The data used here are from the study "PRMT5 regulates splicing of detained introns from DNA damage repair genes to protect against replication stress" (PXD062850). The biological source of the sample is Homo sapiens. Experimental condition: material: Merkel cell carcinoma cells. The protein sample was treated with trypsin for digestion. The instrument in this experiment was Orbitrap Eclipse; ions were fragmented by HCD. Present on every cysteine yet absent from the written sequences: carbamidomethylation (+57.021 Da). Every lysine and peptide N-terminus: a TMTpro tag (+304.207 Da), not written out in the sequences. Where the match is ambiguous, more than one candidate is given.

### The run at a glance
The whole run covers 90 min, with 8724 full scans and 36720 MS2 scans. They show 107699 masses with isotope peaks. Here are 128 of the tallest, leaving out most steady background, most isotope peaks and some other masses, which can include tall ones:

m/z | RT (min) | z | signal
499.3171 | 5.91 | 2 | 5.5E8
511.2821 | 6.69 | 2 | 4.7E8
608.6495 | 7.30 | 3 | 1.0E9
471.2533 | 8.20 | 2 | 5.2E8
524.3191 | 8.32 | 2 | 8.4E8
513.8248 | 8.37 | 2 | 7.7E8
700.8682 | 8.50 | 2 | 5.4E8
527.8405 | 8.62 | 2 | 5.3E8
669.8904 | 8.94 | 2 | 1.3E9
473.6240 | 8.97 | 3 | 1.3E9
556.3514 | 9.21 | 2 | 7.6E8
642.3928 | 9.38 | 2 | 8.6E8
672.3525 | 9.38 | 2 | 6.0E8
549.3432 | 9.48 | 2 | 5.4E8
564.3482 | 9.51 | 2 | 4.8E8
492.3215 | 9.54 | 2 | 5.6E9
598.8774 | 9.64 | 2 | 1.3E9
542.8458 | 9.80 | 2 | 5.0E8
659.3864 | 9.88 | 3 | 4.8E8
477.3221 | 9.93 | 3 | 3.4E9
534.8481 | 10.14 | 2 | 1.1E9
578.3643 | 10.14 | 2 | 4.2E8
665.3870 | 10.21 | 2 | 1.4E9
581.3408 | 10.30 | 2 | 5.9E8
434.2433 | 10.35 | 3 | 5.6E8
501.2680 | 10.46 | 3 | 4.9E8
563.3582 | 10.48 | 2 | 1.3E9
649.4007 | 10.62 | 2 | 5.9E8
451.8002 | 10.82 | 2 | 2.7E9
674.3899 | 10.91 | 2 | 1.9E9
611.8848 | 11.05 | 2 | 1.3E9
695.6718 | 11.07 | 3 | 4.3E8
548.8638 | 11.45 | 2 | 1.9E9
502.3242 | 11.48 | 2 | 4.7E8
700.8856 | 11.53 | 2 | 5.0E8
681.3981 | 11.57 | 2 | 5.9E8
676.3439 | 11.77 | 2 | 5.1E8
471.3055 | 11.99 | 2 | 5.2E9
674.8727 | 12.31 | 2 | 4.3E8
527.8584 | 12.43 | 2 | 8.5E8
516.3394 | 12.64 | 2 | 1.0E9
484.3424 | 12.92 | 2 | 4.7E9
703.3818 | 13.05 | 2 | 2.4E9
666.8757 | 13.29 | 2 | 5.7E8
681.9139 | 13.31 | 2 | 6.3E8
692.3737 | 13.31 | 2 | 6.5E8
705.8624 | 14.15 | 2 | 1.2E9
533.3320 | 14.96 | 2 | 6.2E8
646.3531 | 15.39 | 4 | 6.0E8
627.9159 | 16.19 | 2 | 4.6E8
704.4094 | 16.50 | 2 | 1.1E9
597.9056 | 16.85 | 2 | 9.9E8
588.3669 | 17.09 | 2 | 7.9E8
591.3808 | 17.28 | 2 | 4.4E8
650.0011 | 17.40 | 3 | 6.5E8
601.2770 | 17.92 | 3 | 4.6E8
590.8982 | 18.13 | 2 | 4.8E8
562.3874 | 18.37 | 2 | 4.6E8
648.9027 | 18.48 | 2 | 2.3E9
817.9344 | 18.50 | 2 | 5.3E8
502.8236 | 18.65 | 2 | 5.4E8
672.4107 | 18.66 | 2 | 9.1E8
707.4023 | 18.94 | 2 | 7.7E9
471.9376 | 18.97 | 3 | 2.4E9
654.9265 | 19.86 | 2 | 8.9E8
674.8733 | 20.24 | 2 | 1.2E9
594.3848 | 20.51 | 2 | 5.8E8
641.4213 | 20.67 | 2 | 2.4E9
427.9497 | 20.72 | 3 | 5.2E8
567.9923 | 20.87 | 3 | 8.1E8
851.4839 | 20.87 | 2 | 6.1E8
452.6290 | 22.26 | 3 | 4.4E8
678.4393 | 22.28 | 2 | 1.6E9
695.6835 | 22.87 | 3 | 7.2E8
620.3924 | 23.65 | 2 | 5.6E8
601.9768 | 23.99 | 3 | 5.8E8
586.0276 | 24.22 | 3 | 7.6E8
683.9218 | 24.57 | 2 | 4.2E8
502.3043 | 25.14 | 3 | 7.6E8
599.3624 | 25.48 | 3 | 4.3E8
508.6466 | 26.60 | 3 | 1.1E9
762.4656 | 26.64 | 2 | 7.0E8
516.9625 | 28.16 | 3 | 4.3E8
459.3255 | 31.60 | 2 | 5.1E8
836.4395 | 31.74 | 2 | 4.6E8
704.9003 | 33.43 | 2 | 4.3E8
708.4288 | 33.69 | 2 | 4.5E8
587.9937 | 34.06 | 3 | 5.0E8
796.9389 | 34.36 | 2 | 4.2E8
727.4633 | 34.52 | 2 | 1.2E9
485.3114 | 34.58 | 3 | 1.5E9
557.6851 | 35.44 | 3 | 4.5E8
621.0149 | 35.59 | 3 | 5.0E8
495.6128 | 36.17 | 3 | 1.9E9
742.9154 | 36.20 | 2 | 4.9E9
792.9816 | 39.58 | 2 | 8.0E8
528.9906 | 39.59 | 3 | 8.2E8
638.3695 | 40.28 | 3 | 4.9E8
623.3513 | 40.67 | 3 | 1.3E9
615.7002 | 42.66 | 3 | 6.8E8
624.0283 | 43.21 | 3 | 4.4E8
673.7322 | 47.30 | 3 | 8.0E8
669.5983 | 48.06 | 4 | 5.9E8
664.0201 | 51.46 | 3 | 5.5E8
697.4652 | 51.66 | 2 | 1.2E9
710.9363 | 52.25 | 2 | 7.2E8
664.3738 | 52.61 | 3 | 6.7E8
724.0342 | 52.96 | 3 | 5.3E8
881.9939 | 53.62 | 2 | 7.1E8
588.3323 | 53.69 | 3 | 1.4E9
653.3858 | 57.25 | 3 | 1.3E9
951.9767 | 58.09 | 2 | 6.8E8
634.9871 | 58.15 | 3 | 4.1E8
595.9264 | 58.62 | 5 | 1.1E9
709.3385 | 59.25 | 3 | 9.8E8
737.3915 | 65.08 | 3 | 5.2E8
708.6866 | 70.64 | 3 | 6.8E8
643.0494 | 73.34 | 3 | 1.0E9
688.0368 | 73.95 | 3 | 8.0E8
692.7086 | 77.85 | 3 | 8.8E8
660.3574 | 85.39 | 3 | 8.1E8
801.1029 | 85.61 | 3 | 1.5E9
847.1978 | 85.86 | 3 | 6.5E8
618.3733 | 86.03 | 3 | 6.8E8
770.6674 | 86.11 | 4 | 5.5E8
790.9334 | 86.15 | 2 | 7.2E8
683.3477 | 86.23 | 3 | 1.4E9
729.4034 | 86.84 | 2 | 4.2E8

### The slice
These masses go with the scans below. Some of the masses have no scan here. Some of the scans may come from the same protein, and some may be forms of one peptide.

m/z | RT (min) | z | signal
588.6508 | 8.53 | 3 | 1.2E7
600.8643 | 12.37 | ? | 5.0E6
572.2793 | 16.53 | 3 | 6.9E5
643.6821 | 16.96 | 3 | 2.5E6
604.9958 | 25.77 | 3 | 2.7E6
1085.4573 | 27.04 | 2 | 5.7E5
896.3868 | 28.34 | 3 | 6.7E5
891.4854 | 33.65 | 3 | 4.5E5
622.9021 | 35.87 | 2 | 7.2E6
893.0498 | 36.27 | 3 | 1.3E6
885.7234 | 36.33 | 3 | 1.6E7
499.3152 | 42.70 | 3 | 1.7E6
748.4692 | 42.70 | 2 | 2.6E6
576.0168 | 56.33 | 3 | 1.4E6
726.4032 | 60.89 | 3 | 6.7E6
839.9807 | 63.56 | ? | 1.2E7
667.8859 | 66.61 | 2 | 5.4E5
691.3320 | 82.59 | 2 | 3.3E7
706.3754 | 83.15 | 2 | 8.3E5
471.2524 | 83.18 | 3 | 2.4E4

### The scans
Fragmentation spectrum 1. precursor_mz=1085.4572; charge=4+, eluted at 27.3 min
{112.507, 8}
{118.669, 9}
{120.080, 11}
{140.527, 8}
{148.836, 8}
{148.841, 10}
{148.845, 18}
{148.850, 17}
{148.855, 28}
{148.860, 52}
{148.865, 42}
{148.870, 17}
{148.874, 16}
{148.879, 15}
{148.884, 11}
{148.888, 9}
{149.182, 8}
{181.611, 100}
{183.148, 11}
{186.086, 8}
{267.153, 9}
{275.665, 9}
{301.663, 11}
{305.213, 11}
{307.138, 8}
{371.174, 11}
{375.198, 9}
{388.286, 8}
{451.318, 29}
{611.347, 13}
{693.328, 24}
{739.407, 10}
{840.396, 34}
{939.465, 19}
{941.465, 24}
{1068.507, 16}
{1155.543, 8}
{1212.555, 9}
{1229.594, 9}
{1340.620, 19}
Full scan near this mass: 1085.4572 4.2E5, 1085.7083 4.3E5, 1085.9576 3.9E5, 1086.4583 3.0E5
Labelled peaks:
* 451.318 = y(1) +K
* 611.347 = y(2) +C
* 739.407 = y(3) +Q
* 941.465 = y(5) +SD
* 693.328 = b(3) +NNC
* 840.396 = b(4) +F
* 939.465 = b(5) +V
* 1068.507 = b(6) +E
* 1155.543 = b(7) +S
* 1212.555 = b(8) +G
* 1340.620 = b(9) +Q
* 371.174 = internal PIC
* 120.080 = imm F
* 305.213 = intact tag
Peptide matches:
#1 NNCFVESGQPICGN(+0.98)GMVEQGEECDCGYSDQCK picked at isotope +1 | 80%
From: Disintegrin and metalloproteinase domain-containing protein 10 (ADAM10, O14672), if the peptide is right

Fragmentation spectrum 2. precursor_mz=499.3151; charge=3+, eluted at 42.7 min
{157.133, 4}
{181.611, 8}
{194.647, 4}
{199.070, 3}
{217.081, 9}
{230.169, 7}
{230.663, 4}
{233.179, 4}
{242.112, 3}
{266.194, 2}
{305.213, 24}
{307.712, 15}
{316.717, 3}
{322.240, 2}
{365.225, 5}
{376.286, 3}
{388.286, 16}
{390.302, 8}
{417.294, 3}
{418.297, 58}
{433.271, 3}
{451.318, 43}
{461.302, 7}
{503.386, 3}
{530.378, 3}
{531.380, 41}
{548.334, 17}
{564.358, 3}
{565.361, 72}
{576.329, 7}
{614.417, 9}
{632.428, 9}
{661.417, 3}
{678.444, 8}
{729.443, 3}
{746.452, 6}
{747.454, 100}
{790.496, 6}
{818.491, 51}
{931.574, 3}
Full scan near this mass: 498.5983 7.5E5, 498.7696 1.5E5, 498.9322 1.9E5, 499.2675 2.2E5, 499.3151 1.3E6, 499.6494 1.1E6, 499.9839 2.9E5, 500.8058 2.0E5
Labelled peaks:
* 451.318 = y(1) +K
* 565.361 = y(2) +N
* 678.444 = y(3) +L
* 418.297 = b(1) +L
* 531.380 = b(2) +I
* 632.428 = b(3) +T
* 747.454 = b(4) +D
* 818.491 = b(5) +A
* 931.574 = b(6) +L
* 548.334 = y(2)-NH3
* 661.417 = y(3)-NH3
* 614.417 = b(3)-H2O
* 729.443 = b(4)-H2O
* 390.302 = a(1)
* 503.386 = a(2)
* 790.496 = a(5)
* 199.070 = internal TD-H2O
* 217.081 = internal TD
* 305.213 = intact tag
Peptide matches:
#1 LITDALNK | 99%
From: cGMP-dependent protein kinase 2 (PRKG2, Q13237)

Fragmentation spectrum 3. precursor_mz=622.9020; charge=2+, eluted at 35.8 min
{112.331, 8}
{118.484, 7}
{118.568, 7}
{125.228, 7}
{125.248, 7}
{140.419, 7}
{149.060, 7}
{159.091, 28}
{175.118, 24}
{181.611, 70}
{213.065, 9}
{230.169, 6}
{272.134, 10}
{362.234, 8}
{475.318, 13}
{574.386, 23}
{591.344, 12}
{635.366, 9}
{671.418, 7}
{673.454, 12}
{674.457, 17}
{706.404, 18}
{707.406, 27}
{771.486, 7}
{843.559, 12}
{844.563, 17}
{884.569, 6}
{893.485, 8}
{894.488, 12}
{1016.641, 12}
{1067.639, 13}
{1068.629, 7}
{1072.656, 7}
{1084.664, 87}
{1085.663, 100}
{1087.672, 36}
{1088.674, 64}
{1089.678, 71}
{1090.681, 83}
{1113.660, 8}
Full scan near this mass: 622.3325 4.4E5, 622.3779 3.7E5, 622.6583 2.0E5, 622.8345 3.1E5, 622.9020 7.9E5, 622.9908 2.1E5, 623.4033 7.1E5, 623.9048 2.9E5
Labelled peaks:
* 175.118 = y(1) +R
* 671.418 = y(6)
* 362.234 = b(1) +G
* 475.318 = b(2) +I
* 574.386 = b(3) +V
* 673.454 = b(4) +V
* 843.559 = b(6) +LG
* 272.134 = y(2)-NH3
Peptide matches:
#1 GIVVLGINR | 90%
From: Methylglutaconyl-CoA hydratase, mitochondrial (AUH, Q13825)

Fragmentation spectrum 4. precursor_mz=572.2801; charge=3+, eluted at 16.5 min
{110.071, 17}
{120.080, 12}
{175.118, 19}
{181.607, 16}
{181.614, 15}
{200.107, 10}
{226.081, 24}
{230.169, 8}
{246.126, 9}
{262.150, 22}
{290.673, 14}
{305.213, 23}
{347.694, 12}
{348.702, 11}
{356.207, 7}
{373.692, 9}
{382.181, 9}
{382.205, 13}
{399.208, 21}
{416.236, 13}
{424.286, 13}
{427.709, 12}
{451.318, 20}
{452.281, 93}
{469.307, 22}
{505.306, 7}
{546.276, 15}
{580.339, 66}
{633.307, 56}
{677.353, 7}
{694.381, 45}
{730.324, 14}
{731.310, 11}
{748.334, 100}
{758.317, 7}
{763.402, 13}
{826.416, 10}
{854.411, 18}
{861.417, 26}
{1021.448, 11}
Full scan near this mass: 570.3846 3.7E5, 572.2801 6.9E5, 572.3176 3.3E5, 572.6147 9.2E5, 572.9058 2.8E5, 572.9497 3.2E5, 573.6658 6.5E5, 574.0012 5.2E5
Labelled peaks:
* 175.118 = y(1) +R
* 262.150 = y(2) +S
* 399.208 = y(3) +H
* 200.107 = y(3)(2+)
* 546.276 = y(4) +F
* 633.307 = y(5) +S
* 748.334 = y(6) +D
* 861.417 = y(7) +I
* 1021.448 = y(8) +C
* 452.281 = b(1) +F
* 580.339 = b(2) +Q
* 694.381 = b(3) +N
* 854.411 = b(4) +C
* 382.181 = y(3)-NH3
* 730.324 = y(6)-H2O
* 731.310 = y(6)-NH3
* 677.353 = b(3)-NH3
* 424.286 = a(1)
* 826.416 = a(4)
* 110.071 = imm H
* 120.080 = imm F
* 305.213 = intact tag
Peptide matches:
#1 FQNCIDSFHSR | 99%
From: Chromodomain-helicase-DNA-binding protein 2 (CHD2, O14647)

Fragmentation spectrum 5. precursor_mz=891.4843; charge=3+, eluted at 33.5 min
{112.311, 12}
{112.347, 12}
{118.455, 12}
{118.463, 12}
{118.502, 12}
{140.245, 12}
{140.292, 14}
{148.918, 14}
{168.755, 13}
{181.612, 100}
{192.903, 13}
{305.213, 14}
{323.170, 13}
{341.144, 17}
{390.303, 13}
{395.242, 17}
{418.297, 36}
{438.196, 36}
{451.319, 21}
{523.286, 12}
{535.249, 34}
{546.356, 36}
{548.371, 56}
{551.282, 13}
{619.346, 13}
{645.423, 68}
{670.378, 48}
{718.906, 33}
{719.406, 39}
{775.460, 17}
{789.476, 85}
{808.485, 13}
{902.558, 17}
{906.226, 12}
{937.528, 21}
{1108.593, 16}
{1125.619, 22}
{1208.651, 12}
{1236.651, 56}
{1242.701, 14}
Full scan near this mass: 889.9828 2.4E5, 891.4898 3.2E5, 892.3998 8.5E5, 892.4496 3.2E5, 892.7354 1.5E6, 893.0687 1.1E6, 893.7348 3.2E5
Labelled peaks:
* 451.319 = y(1) +K
* 548.371 = y(2) +P
* 789.476 = y(5) +PGS
* 395.242 = y(5)(2+)
* 902.558 = y(6) +L
* 1242.701 = y(9) +PQD
* 670.378 = y(10)(2+) +P
* 718.906 = y(11)(2+) +P
* 418.297 = b(1) +L
* 546.356 = b(2) +Q
* 645.423 = b(3) +V
* 808.485 = b(4) +Y
* 937.528 = b(5) +E
* 1108.593 = b(8) +GGG
* 1236.651 = b(9) +Q
* 390.303 = a(1)
* 1208.651 = a(9)
* 323.170 = internal QPP
* 341.144 = internal PQD
* 438.196 = internal PPQD
* 535.249 = internal PPPQD
* 551.282 = internal PPQDL
* 305.213 = intact tag
* 719.406 = y(11)(2+) 13C
Peptide matches:
#1 LQVYEGGGQPPPQDLPGSPK | 99%
From: Kinesin-like protein KIF18B (KIF18B, Q86Y91)

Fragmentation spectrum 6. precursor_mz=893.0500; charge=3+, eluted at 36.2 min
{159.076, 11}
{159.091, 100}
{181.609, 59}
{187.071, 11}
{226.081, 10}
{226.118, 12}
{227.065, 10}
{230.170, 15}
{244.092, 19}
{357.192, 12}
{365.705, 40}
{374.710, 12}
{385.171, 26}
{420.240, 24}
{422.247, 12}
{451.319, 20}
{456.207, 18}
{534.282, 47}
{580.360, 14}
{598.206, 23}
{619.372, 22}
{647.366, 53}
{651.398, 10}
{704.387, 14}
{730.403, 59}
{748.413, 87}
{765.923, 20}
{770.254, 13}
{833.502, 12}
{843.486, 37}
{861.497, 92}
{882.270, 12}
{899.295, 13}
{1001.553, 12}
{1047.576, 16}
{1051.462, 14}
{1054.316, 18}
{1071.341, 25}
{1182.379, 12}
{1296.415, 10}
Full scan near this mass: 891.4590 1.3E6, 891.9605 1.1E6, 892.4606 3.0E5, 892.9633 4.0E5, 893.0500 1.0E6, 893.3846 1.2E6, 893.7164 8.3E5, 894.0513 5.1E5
Labelled peaks:
* 598.206 = y(6)
* 770.254 = y(8) +GD
* 899.295 = y(9) +E
* 1071.341 = y(11) +GD
* 420.240 = b(1) +D
* 534.282 = b(2) +N
* 647.366 = b(3) +L
* 748.413 = b(4) +T
* 861.497 = b(5) +L
* 1047.576 = b(6) +W
* 244.092 = y(2)-H2O
* 882.270 = y(9)-NH3
* 1054.316 = y(11)-NH3
* 1182.379 = y(12)-NH3
* 1296.415 = y(13)-NH3
* 730.403 = b(4)-H2O
* 843.486 = b(5)-H2O
* 619.372 = a(3)
* 833.502 = a(5)
* 159.076 = internal EG-CO
* 187.071 = internal EG
* 159.091 = imm W
Peptide matches:
#1 DNLTLWTSENQGDEGDAGEGEN with a sodium ion in place of a proton (+21.982 Da) (unlocalised) | 40%
From: 14-3-3 protein beta/alpha (YWHAB, P31946), if the peptide is right

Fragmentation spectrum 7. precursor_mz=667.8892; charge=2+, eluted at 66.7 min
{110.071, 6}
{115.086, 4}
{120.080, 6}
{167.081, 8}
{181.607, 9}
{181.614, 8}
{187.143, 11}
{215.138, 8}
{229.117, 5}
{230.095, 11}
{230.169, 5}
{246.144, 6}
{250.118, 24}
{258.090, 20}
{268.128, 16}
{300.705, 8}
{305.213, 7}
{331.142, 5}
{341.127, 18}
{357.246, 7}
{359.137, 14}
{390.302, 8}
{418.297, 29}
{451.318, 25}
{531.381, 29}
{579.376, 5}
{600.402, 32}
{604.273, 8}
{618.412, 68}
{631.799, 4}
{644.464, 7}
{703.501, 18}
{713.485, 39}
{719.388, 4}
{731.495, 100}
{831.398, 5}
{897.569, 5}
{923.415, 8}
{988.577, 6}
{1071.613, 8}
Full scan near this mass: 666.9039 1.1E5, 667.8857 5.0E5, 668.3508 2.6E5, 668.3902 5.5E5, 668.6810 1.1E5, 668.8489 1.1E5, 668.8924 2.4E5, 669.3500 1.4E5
Labelled peaks:
* 246.144 = y(2) +LN
* 604.273 = y(5) +PCT
* 418.297 = b(1) +L
* 531.381 = b(2) +L
* 618.412 = b(3) +S
* 731.495 = b(4) +L
* 988.577 = b(6) +PC
* 229.117 = y(2)-NH3
* 600.402 = b(3)-H2O
* 713.485 = b(4)-H2O
* 1071.613 = b(7)-H2O
* 390.302 = a(1)
* 703.501 = a(4)
* 187.143 = internal TL-CO
* 215.138 = internal TL
* 230.095 = internal PC-CO
* 258.090 = internal PC
* 341.127 = internal PCT-H2O
* 359.137 = internal PCT
* 305.213 = intact tag
Peptide matches:
#1 LLSLPCTLN | 90%
From: Ubiquitin carboxyl-terminal hydrolase 48 (USP48, Q86UV5)

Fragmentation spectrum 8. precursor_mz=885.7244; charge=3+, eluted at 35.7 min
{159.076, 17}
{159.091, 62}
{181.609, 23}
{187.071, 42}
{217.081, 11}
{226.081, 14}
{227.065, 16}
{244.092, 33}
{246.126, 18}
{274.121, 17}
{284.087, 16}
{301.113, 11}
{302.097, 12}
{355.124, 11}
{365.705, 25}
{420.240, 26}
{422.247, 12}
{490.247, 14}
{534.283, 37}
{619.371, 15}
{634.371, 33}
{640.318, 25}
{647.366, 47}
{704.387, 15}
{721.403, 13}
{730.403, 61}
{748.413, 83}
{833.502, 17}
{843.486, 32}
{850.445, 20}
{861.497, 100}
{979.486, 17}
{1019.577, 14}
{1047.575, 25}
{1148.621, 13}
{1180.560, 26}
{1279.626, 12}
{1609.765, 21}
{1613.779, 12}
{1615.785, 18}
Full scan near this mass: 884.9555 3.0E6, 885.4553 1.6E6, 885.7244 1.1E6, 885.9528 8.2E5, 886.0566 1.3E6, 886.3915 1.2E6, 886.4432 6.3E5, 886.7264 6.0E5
Labelled peaks:
* 420.240 = b(1) +D
* 534.283 = b(2) +N
* 647.366 = b(3) +L
* 748.413 = b(4) +T
* 861.497 = b(5) +L
* 1047.575 = b(6) +W
* 1148.621 = b(7) +T
* 244.092 = y(2)-H2O
* 301.113 = y(3)-H2O
* 302.097 = y(3)-NH3
* 730.403 = b(4)-H2O
* 843.486 = b(5)-H2O
* 619.371 = a(3)
* 833.502 = a(5)
* 1019.577 = a(6)
* 159.076 = internal EG-CO
* 187.071 = internal EG
* 217.081 = internal SE
* 159.091 = imm W
Peptide matches:
#1 DNLTLWTSENQGDEGDAGEGEN | 90%
From: 14-3-3 protein beta/alpha (YWHAB, P31946)

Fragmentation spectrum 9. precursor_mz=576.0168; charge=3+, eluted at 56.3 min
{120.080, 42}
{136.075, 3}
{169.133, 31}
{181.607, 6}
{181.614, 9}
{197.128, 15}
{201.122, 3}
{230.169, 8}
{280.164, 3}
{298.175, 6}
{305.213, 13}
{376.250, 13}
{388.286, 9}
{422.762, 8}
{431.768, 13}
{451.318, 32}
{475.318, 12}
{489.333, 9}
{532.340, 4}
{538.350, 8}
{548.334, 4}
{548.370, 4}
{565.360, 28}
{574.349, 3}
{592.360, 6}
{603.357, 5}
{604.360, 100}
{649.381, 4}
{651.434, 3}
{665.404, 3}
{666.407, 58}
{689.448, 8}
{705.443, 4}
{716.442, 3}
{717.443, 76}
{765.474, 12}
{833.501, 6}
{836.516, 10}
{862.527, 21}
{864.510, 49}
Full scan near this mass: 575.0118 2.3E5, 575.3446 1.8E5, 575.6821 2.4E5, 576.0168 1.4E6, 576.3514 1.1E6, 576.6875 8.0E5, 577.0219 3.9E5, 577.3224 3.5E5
Labelled peaks:
* 451.318 = y(1) +K
* 565.360 = y(2) +N
* 666.407 = y(3) +T
* 765.474 = y(4) +V
* 862.527 = y(5) +P
* 431.768 = y(5)(2+)
* 376.250 = b(1) +A
* 489.333 = b(2) +I
* 604.360 = b(3) +D
* 717.443 = b(4) +I
* 864.510 = b(5) +F
* 548.334 = y(2)-NH3
* 649.381 = y(3)-NH3
* 422.762 = y(5)-H2O(2+)
* 689.448 = a(4)
* 836.516 = a(5)
* 169.133 = internal PV-CO
* 197.128 = internal PV
* 201.122 = internal VT
* 280.164 = internal PVT-H2O
* 298.175 = internal PVT
* 120.080 = imm F
* 305.213 = intact tag
Peptide matches:
#1 AIDIFPVTNK | 99%
From: Inactive C-alpha-formylglycine-generating enzyme 2 (SUMF2, Q8NBJ7)

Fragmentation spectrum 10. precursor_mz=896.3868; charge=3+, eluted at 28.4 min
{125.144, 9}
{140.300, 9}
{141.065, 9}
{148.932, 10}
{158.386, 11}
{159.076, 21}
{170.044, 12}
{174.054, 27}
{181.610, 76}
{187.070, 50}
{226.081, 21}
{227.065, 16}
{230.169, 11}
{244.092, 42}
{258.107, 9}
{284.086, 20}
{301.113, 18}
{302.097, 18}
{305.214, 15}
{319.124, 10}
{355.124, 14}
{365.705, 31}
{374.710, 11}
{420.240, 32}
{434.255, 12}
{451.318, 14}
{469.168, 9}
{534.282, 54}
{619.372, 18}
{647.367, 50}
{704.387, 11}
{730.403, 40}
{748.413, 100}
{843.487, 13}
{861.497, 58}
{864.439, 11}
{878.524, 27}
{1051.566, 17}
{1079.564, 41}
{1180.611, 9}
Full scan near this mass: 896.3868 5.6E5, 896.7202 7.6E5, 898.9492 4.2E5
Labelled peaks:
* 319.124 = y(3) +GEN
* 420.240 = b(1) +D
* 534.282 = b(2) +N
* 647.367 = b(3) +L
* 748.413 = b(4) +T
* 861.497 = b(5) +L
* 1079.564 = b(6) +W(+31.99)
* 1180.611 = b(7) +T
* 244.092 = y(2)-H2O
* 301.113 = y(3)-H2O
* 302.097 = y(3)-NH3
* 730.403 = b(4)-H2O
* 843.487 = b(5)-H2O
* 619.372 = a(3)
* 1051.566 = a(6)
* 159.076 = internal EG-CO
* 187.070 = internal EG
* 258.107 = internal AGE
* 305.214 = intact tag
Peptide matches:
#1 DNLTLW(+31.99)TSENQGDEGDAGEGEN | 40%
From: 14-3-3 protein beta/alpha (YWHAB, P31946), if the peptide is right

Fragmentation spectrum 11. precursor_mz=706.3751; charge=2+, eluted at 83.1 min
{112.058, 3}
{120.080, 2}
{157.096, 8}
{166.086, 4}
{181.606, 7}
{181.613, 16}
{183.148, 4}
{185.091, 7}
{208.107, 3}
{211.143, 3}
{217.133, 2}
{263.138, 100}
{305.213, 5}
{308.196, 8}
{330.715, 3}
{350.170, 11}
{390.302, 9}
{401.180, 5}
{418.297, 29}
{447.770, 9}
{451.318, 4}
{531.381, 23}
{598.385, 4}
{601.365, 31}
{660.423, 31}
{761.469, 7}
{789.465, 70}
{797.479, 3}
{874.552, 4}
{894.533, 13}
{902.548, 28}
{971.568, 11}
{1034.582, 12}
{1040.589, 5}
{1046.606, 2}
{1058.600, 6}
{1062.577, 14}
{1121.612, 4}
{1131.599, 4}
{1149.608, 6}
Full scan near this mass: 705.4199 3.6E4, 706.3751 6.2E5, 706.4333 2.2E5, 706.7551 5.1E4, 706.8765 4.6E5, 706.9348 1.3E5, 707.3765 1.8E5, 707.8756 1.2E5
Labelled peaks:
* 166.086 = y(1) +F
* 263.138 = y(2) +P
* 350.170 = y(3) +S
* 418.297 = b(1) +I
* 531.381 = b(2) +L
* 660.423 = b(3) +E
* 789.465 = b(4) +E
* 902.548 = b(5) +L
* 1062.577 = b(6) +C
* 1149.608 = b(7) +S
* 1131.599 = b(7)-H2O
* 390.302 = a(1)
* 761.469 = a(4)
* 874.552 = a(5)
* 1034.582 = a(6)
* 1121.612 = a(7)
* 157.096 = internal SP-CO
* 185.091 = internal SP
* 120.080 = imm F
* 305.213 = intact tag
Peptide matches:
#1 ILEELCSPF | 99%
From: cGMP-dependent protein kinase 2 (PRKG2, Q13237)

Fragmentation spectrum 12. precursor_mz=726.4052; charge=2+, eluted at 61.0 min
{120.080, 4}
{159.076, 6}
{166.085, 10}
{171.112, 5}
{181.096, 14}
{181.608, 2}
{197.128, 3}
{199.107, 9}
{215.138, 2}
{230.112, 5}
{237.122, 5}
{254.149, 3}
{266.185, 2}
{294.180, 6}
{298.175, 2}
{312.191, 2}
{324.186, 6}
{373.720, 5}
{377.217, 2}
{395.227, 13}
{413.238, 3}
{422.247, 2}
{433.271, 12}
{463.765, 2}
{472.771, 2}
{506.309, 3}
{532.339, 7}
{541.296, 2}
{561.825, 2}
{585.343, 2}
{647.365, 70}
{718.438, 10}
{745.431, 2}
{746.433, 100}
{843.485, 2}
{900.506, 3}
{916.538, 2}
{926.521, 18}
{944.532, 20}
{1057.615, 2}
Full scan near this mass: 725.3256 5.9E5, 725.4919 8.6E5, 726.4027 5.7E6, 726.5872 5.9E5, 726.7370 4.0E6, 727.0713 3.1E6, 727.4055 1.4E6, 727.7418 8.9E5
Labelled peaks:
* 166.085 = y(1) +F
* 237.122 = y(2) +A
* 433.271 = b(1) +Q
* 532.339 = b(2) +V
* 647.365 = b(3) +D
* 746.433 = b(4) +V
* 843.485 = b(5) +P
* 944.532 = b(6) +T
* 1057.615 = b(7) +L
* 926.521 = b(6)-H2O
* 718.438 = a(4)
* 916.538 = a(6)
* 159.076 = internal TG
* 171.112 = internal PT-CO
* 181.096 = internal PT-H2O
* 197.128 = internal VP
* 199.107 = internal PT
* 215.138 = internal TL
* 230.112 = internal TGA
* 294.180 = internal PTL-H2O
* 298.175 = internal VPT
* 312.191 = internal PTL
* 413.238 = internal PTLT
* 541.296 = internal PTLTGA
* 120.080 = imm F
Peptide matches:
#1 QVDVPTLTGAF | 99%
From: ATP synthase F(1) complex subunit delta, mitochondrial (ATP5F1D, P30049)

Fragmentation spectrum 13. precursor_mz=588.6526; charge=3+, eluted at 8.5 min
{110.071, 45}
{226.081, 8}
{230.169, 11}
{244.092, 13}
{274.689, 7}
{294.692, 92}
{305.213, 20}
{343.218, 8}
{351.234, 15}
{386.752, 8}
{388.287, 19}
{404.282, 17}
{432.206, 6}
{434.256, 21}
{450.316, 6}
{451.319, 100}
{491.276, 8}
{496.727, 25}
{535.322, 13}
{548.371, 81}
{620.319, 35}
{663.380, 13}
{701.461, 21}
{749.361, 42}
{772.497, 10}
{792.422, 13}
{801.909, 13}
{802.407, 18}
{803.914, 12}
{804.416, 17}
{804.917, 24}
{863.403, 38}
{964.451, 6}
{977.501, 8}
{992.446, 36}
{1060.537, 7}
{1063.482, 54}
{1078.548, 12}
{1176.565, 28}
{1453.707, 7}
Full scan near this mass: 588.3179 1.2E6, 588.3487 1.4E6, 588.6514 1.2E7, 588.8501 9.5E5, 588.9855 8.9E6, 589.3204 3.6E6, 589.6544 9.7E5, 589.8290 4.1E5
Labelled peaks:
* 451.319 = y(1) +K
* 294.692 = y(2)(2+) +H
* 701.461 = y(3) +L
* 351.234 = y(3)(2+)
* 772.497 = y(4) +A
* 386.752 = y(4)(2+)
* 434.256 = b(1) +E
* 491.276 = b(2) +G
* 620.319 = b(3) +E
* 749.361 = b(4) +E
* 863.403 = b(5) +N
* 992.446 = b(6) +E
* 1063.482 = b(7) +A
* 1176.565 = b(8) +L
* 964.451 = a(6)
* 226.081 = internal EN-H2O
* 244.092 = internal EN
* 110.071 = imm H
* 305.213 = intact tag
Peptide matches:
#1 EGEENEALHK | 99%
From: Ubiquitin carboxyl-terminal hydrolase 48 (USP48, Q86UV5)

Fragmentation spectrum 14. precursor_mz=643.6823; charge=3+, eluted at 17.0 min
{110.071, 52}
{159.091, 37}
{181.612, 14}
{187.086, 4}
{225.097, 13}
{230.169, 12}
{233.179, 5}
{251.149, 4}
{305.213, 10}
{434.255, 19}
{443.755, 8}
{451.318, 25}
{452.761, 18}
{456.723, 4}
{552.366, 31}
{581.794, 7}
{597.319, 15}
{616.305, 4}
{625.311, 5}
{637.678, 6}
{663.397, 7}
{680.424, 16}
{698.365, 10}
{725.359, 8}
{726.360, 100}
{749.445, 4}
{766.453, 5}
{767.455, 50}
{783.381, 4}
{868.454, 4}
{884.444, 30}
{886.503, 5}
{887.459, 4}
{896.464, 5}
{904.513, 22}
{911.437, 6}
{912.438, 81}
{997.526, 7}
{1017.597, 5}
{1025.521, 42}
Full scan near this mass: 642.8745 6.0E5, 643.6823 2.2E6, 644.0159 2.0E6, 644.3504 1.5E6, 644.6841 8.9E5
Labelled peaks:
* 451.318 = y(1) +K
* 552.366 = y(2) +T
* 680.424 = y(3) +Q
* 767.455 = y(4) +S
* 904.513 = y(5) +H
* 452.761 = y(5)(2+)
* 1017.597 = y(6) +I
* 434.255 = b(1) +E
* 597.319 = b(2) +Y
* 726.360 = b(3) +E
* 912.438 = b(4) +W
* 1025.521 = b(5) +I
* 581.794 = b(6)(2+) +H
* 625.311 = b(7)(2+) +S
* 663.397 = y(3)-NH3
* 749.445 = y(4)-H2O
* 886.503 = y(5)-H2O
* 443.755 = y(5)-H2O(2+)
* 616.305 = b(7)-H2O(2+)
* 698.365 = a(3)
* 884.444 = a(4)
* 997.526 = a(5)
* 637.678 = precursor-H2O(3+)
* 225.097 = internal HS
* 251.149 = internal IH
* 110.071 = imm H
* 159.091 = imm W
* 305.213 = intact tag
Peptide matches:
#1 EYEWIHSQTK | 99%
From: Chromodomain-helicase-DNA-binding protein 2 (CHD2, O14647)

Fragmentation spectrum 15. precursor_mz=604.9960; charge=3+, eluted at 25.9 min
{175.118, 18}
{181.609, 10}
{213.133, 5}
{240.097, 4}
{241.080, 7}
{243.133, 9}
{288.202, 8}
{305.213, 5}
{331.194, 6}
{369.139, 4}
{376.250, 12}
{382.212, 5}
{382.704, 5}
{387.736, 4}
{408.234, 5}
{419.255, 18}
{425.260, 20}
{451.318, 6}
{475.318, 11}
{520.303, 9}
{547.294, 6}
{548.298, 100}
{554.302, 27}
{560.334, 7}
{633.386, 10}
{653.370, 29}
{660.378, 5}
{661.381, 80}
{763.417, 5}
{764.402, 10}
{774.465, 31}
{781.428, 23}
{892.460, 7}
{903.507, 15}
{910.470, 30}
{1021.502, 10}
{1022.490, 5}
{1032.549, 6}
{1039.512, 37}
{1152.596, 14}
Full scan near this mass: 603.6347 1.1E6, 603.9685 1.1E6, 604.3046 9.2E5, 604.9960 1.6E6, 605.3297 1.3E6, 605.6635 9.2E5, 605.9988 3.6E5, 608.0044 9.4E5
Labelled peaks:
* 175.118 = y(1) +R
* 288.202 = y(2) +I
* 425.260 = y(3) +H
* 213.133 = y(3)(2+)
* 554.302 = y(4) +E
* 653.370 = y(5) +V
* 781.428 = y(6) +Q
* 910.470 = y(7) +E
* 1039.512 = y(8) +E
* 1152.596 = y(9) +L
* 419.255 = b(1) +N
* 548.298 = b(2) +E
* 661.381 = b(3) +L
* 774.465 = b(4) +L
* 903.507 = b(5) +E
* 1032.549 = b(6) +E
* 408.234 = y(3)-NH3
* 763.417 = y(6)-H2O
* 764.402 = y(6)-NH3
* 382.212 = y(6)-H2O(2+)
* 382.704 = y(6)-NH3(2+)
* 892.460 = y(7)-H2O
* 1021.502 = y(8)-H2O
* 1022.490 = y(8)-NH3
* 520.303 = a(2)
* 633.386 = a(3)
* 243.133 = internal EL
* 305.213 = intact tag
Peptide matches:
#1 NELLEEQVEHIR | 99%
From: Trafficking kinesin-binding protein 1 (TRAK1, Q9UPV9)

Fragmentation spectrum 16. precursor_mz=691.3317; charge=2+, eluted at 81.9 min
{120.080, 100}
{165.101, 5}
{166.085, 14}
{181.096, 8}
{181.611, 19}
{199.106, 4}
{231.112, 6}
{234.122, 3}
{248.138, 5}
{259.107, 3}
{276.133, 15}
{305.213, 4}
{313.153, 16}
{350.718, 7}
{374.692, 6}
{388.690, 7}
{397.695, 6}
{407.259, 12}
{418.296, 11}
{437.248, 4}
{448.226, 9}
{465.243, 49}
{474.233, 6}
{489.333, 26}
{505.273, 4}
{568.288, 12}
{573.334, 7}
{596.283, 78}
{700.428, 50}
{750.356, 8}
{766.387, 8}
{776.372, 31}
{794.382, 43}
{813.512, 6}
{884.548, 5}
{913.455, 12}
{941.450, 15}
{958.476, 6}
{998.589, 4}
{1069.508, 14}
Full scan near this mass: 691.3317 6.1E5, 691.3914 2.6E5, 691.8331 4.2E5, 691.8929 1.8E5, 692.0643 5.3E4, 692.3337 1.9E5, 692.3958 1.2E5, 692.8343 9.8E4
Labelled peaks:
* 166.085 = y(1) +F
* 313.153 = y(2) +F
* 465.243 = b(1) +C
* 596.283 = b(2) +M
* 794.382 = b(4) +PT
* 941.450 = b(5) +F
* 1069.508 = b(6) +Q
* 776.372 = b(4)-H2O
* 437.248 = a(1)
* 568.288 = a(2)
* 766.387 = a(4)
* 913.455 = a(5)
* 181.096 = internal PT-H2O
* 199.106 = internal PT
* 248.138 = internal FQ-CO
* 276.133 = internal FQ
* 474.233 = internal PTFQ
* 120.080 = imm F
* 305.213 = intact tag
Peptide matches:
#1 CMPTFQFF | 99%
From: Thioredoxin (TXN, P10599)

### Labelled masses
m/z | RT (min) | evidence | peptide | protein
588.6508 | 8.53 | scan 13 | EGEENEALHK | USP48
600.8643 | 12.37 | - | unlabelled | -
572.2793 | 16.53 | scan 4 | FQNCIDSFHSR | CHD2
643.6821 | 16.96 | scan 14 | EYEWIHSQTK | CHD2
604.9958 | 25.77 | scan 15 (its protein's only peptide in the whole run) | NELLEEQVEHIR | TRAK1 (rests on one peptide)
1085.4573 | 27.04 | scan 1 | NNCFVESGQPICGN(+0.98)GMVEQGEECDCGYSDQCK picked at isotope +1 (uncertain) | ADAM10, if the peptide is right
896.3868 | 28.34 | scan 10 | DNLTLW(+31.99)TSENQGDEGDAGEGEN (only a guess) | YWHAB, if the peptide is right
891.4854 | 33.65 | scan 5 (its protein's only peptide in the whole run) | LQVYEGGGQPPPQDLPGSPK | KIF18B (rests on one peptide)
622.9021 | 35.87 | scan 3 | GIVVLGINR | AUH
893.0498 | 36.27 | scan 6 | DNLTLWTSENQGDEGDAGEGEN, carrying a sodium ion in place of a proton (+21.982 Da) at an undetermined site (only a guess) | YWHAB, if the peptide is right
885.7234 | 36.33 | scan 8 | DNLTLWTSENQGDEGDAGEGEN | YWHAB
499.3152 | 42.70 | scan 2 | LITDALNK | PRKG2
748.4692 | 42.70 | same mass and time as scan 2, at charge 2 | LITDALNK | PRKG2
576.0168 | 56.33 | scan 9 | AIDIFPVTNK | SUMF2
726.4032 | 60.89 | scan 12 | QVDVPTLTGAF | ATP5F1D
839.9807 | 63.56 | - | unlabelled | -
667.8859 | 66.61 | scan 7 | LLSLPCTLN | USP48
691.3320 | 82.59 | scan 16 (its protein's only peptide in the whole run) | CMPTFQFF | TXN (rests on one peptide)
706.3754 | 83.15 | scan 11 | ILEELCSPF | PRKG2
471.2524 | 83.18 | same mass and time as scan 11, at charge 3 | ILEELCSPF | PRKG2

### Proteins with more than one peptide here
- Scans 2 and 11: 2 peptides of cGMP-dependent protein kinase 2 (PRKG2, Q13237). These scans cover residues 158-165 and 504-512 of its 762 residues.
- Scans 4 and 14: 2 peptides of Chromodomain-helicase-DNA-binding protein 2 (CHD2, O14647). These scans cover residues 437-447 and 576-585 of its 1828 residues.
- Scans 7 and 13: 2 peptides of Ubiquitin carboxyl-terminal hydrolase 48 (USP48, Q86UV5). These scans cover residues 285-293 and 701-710 of its 1035 residues.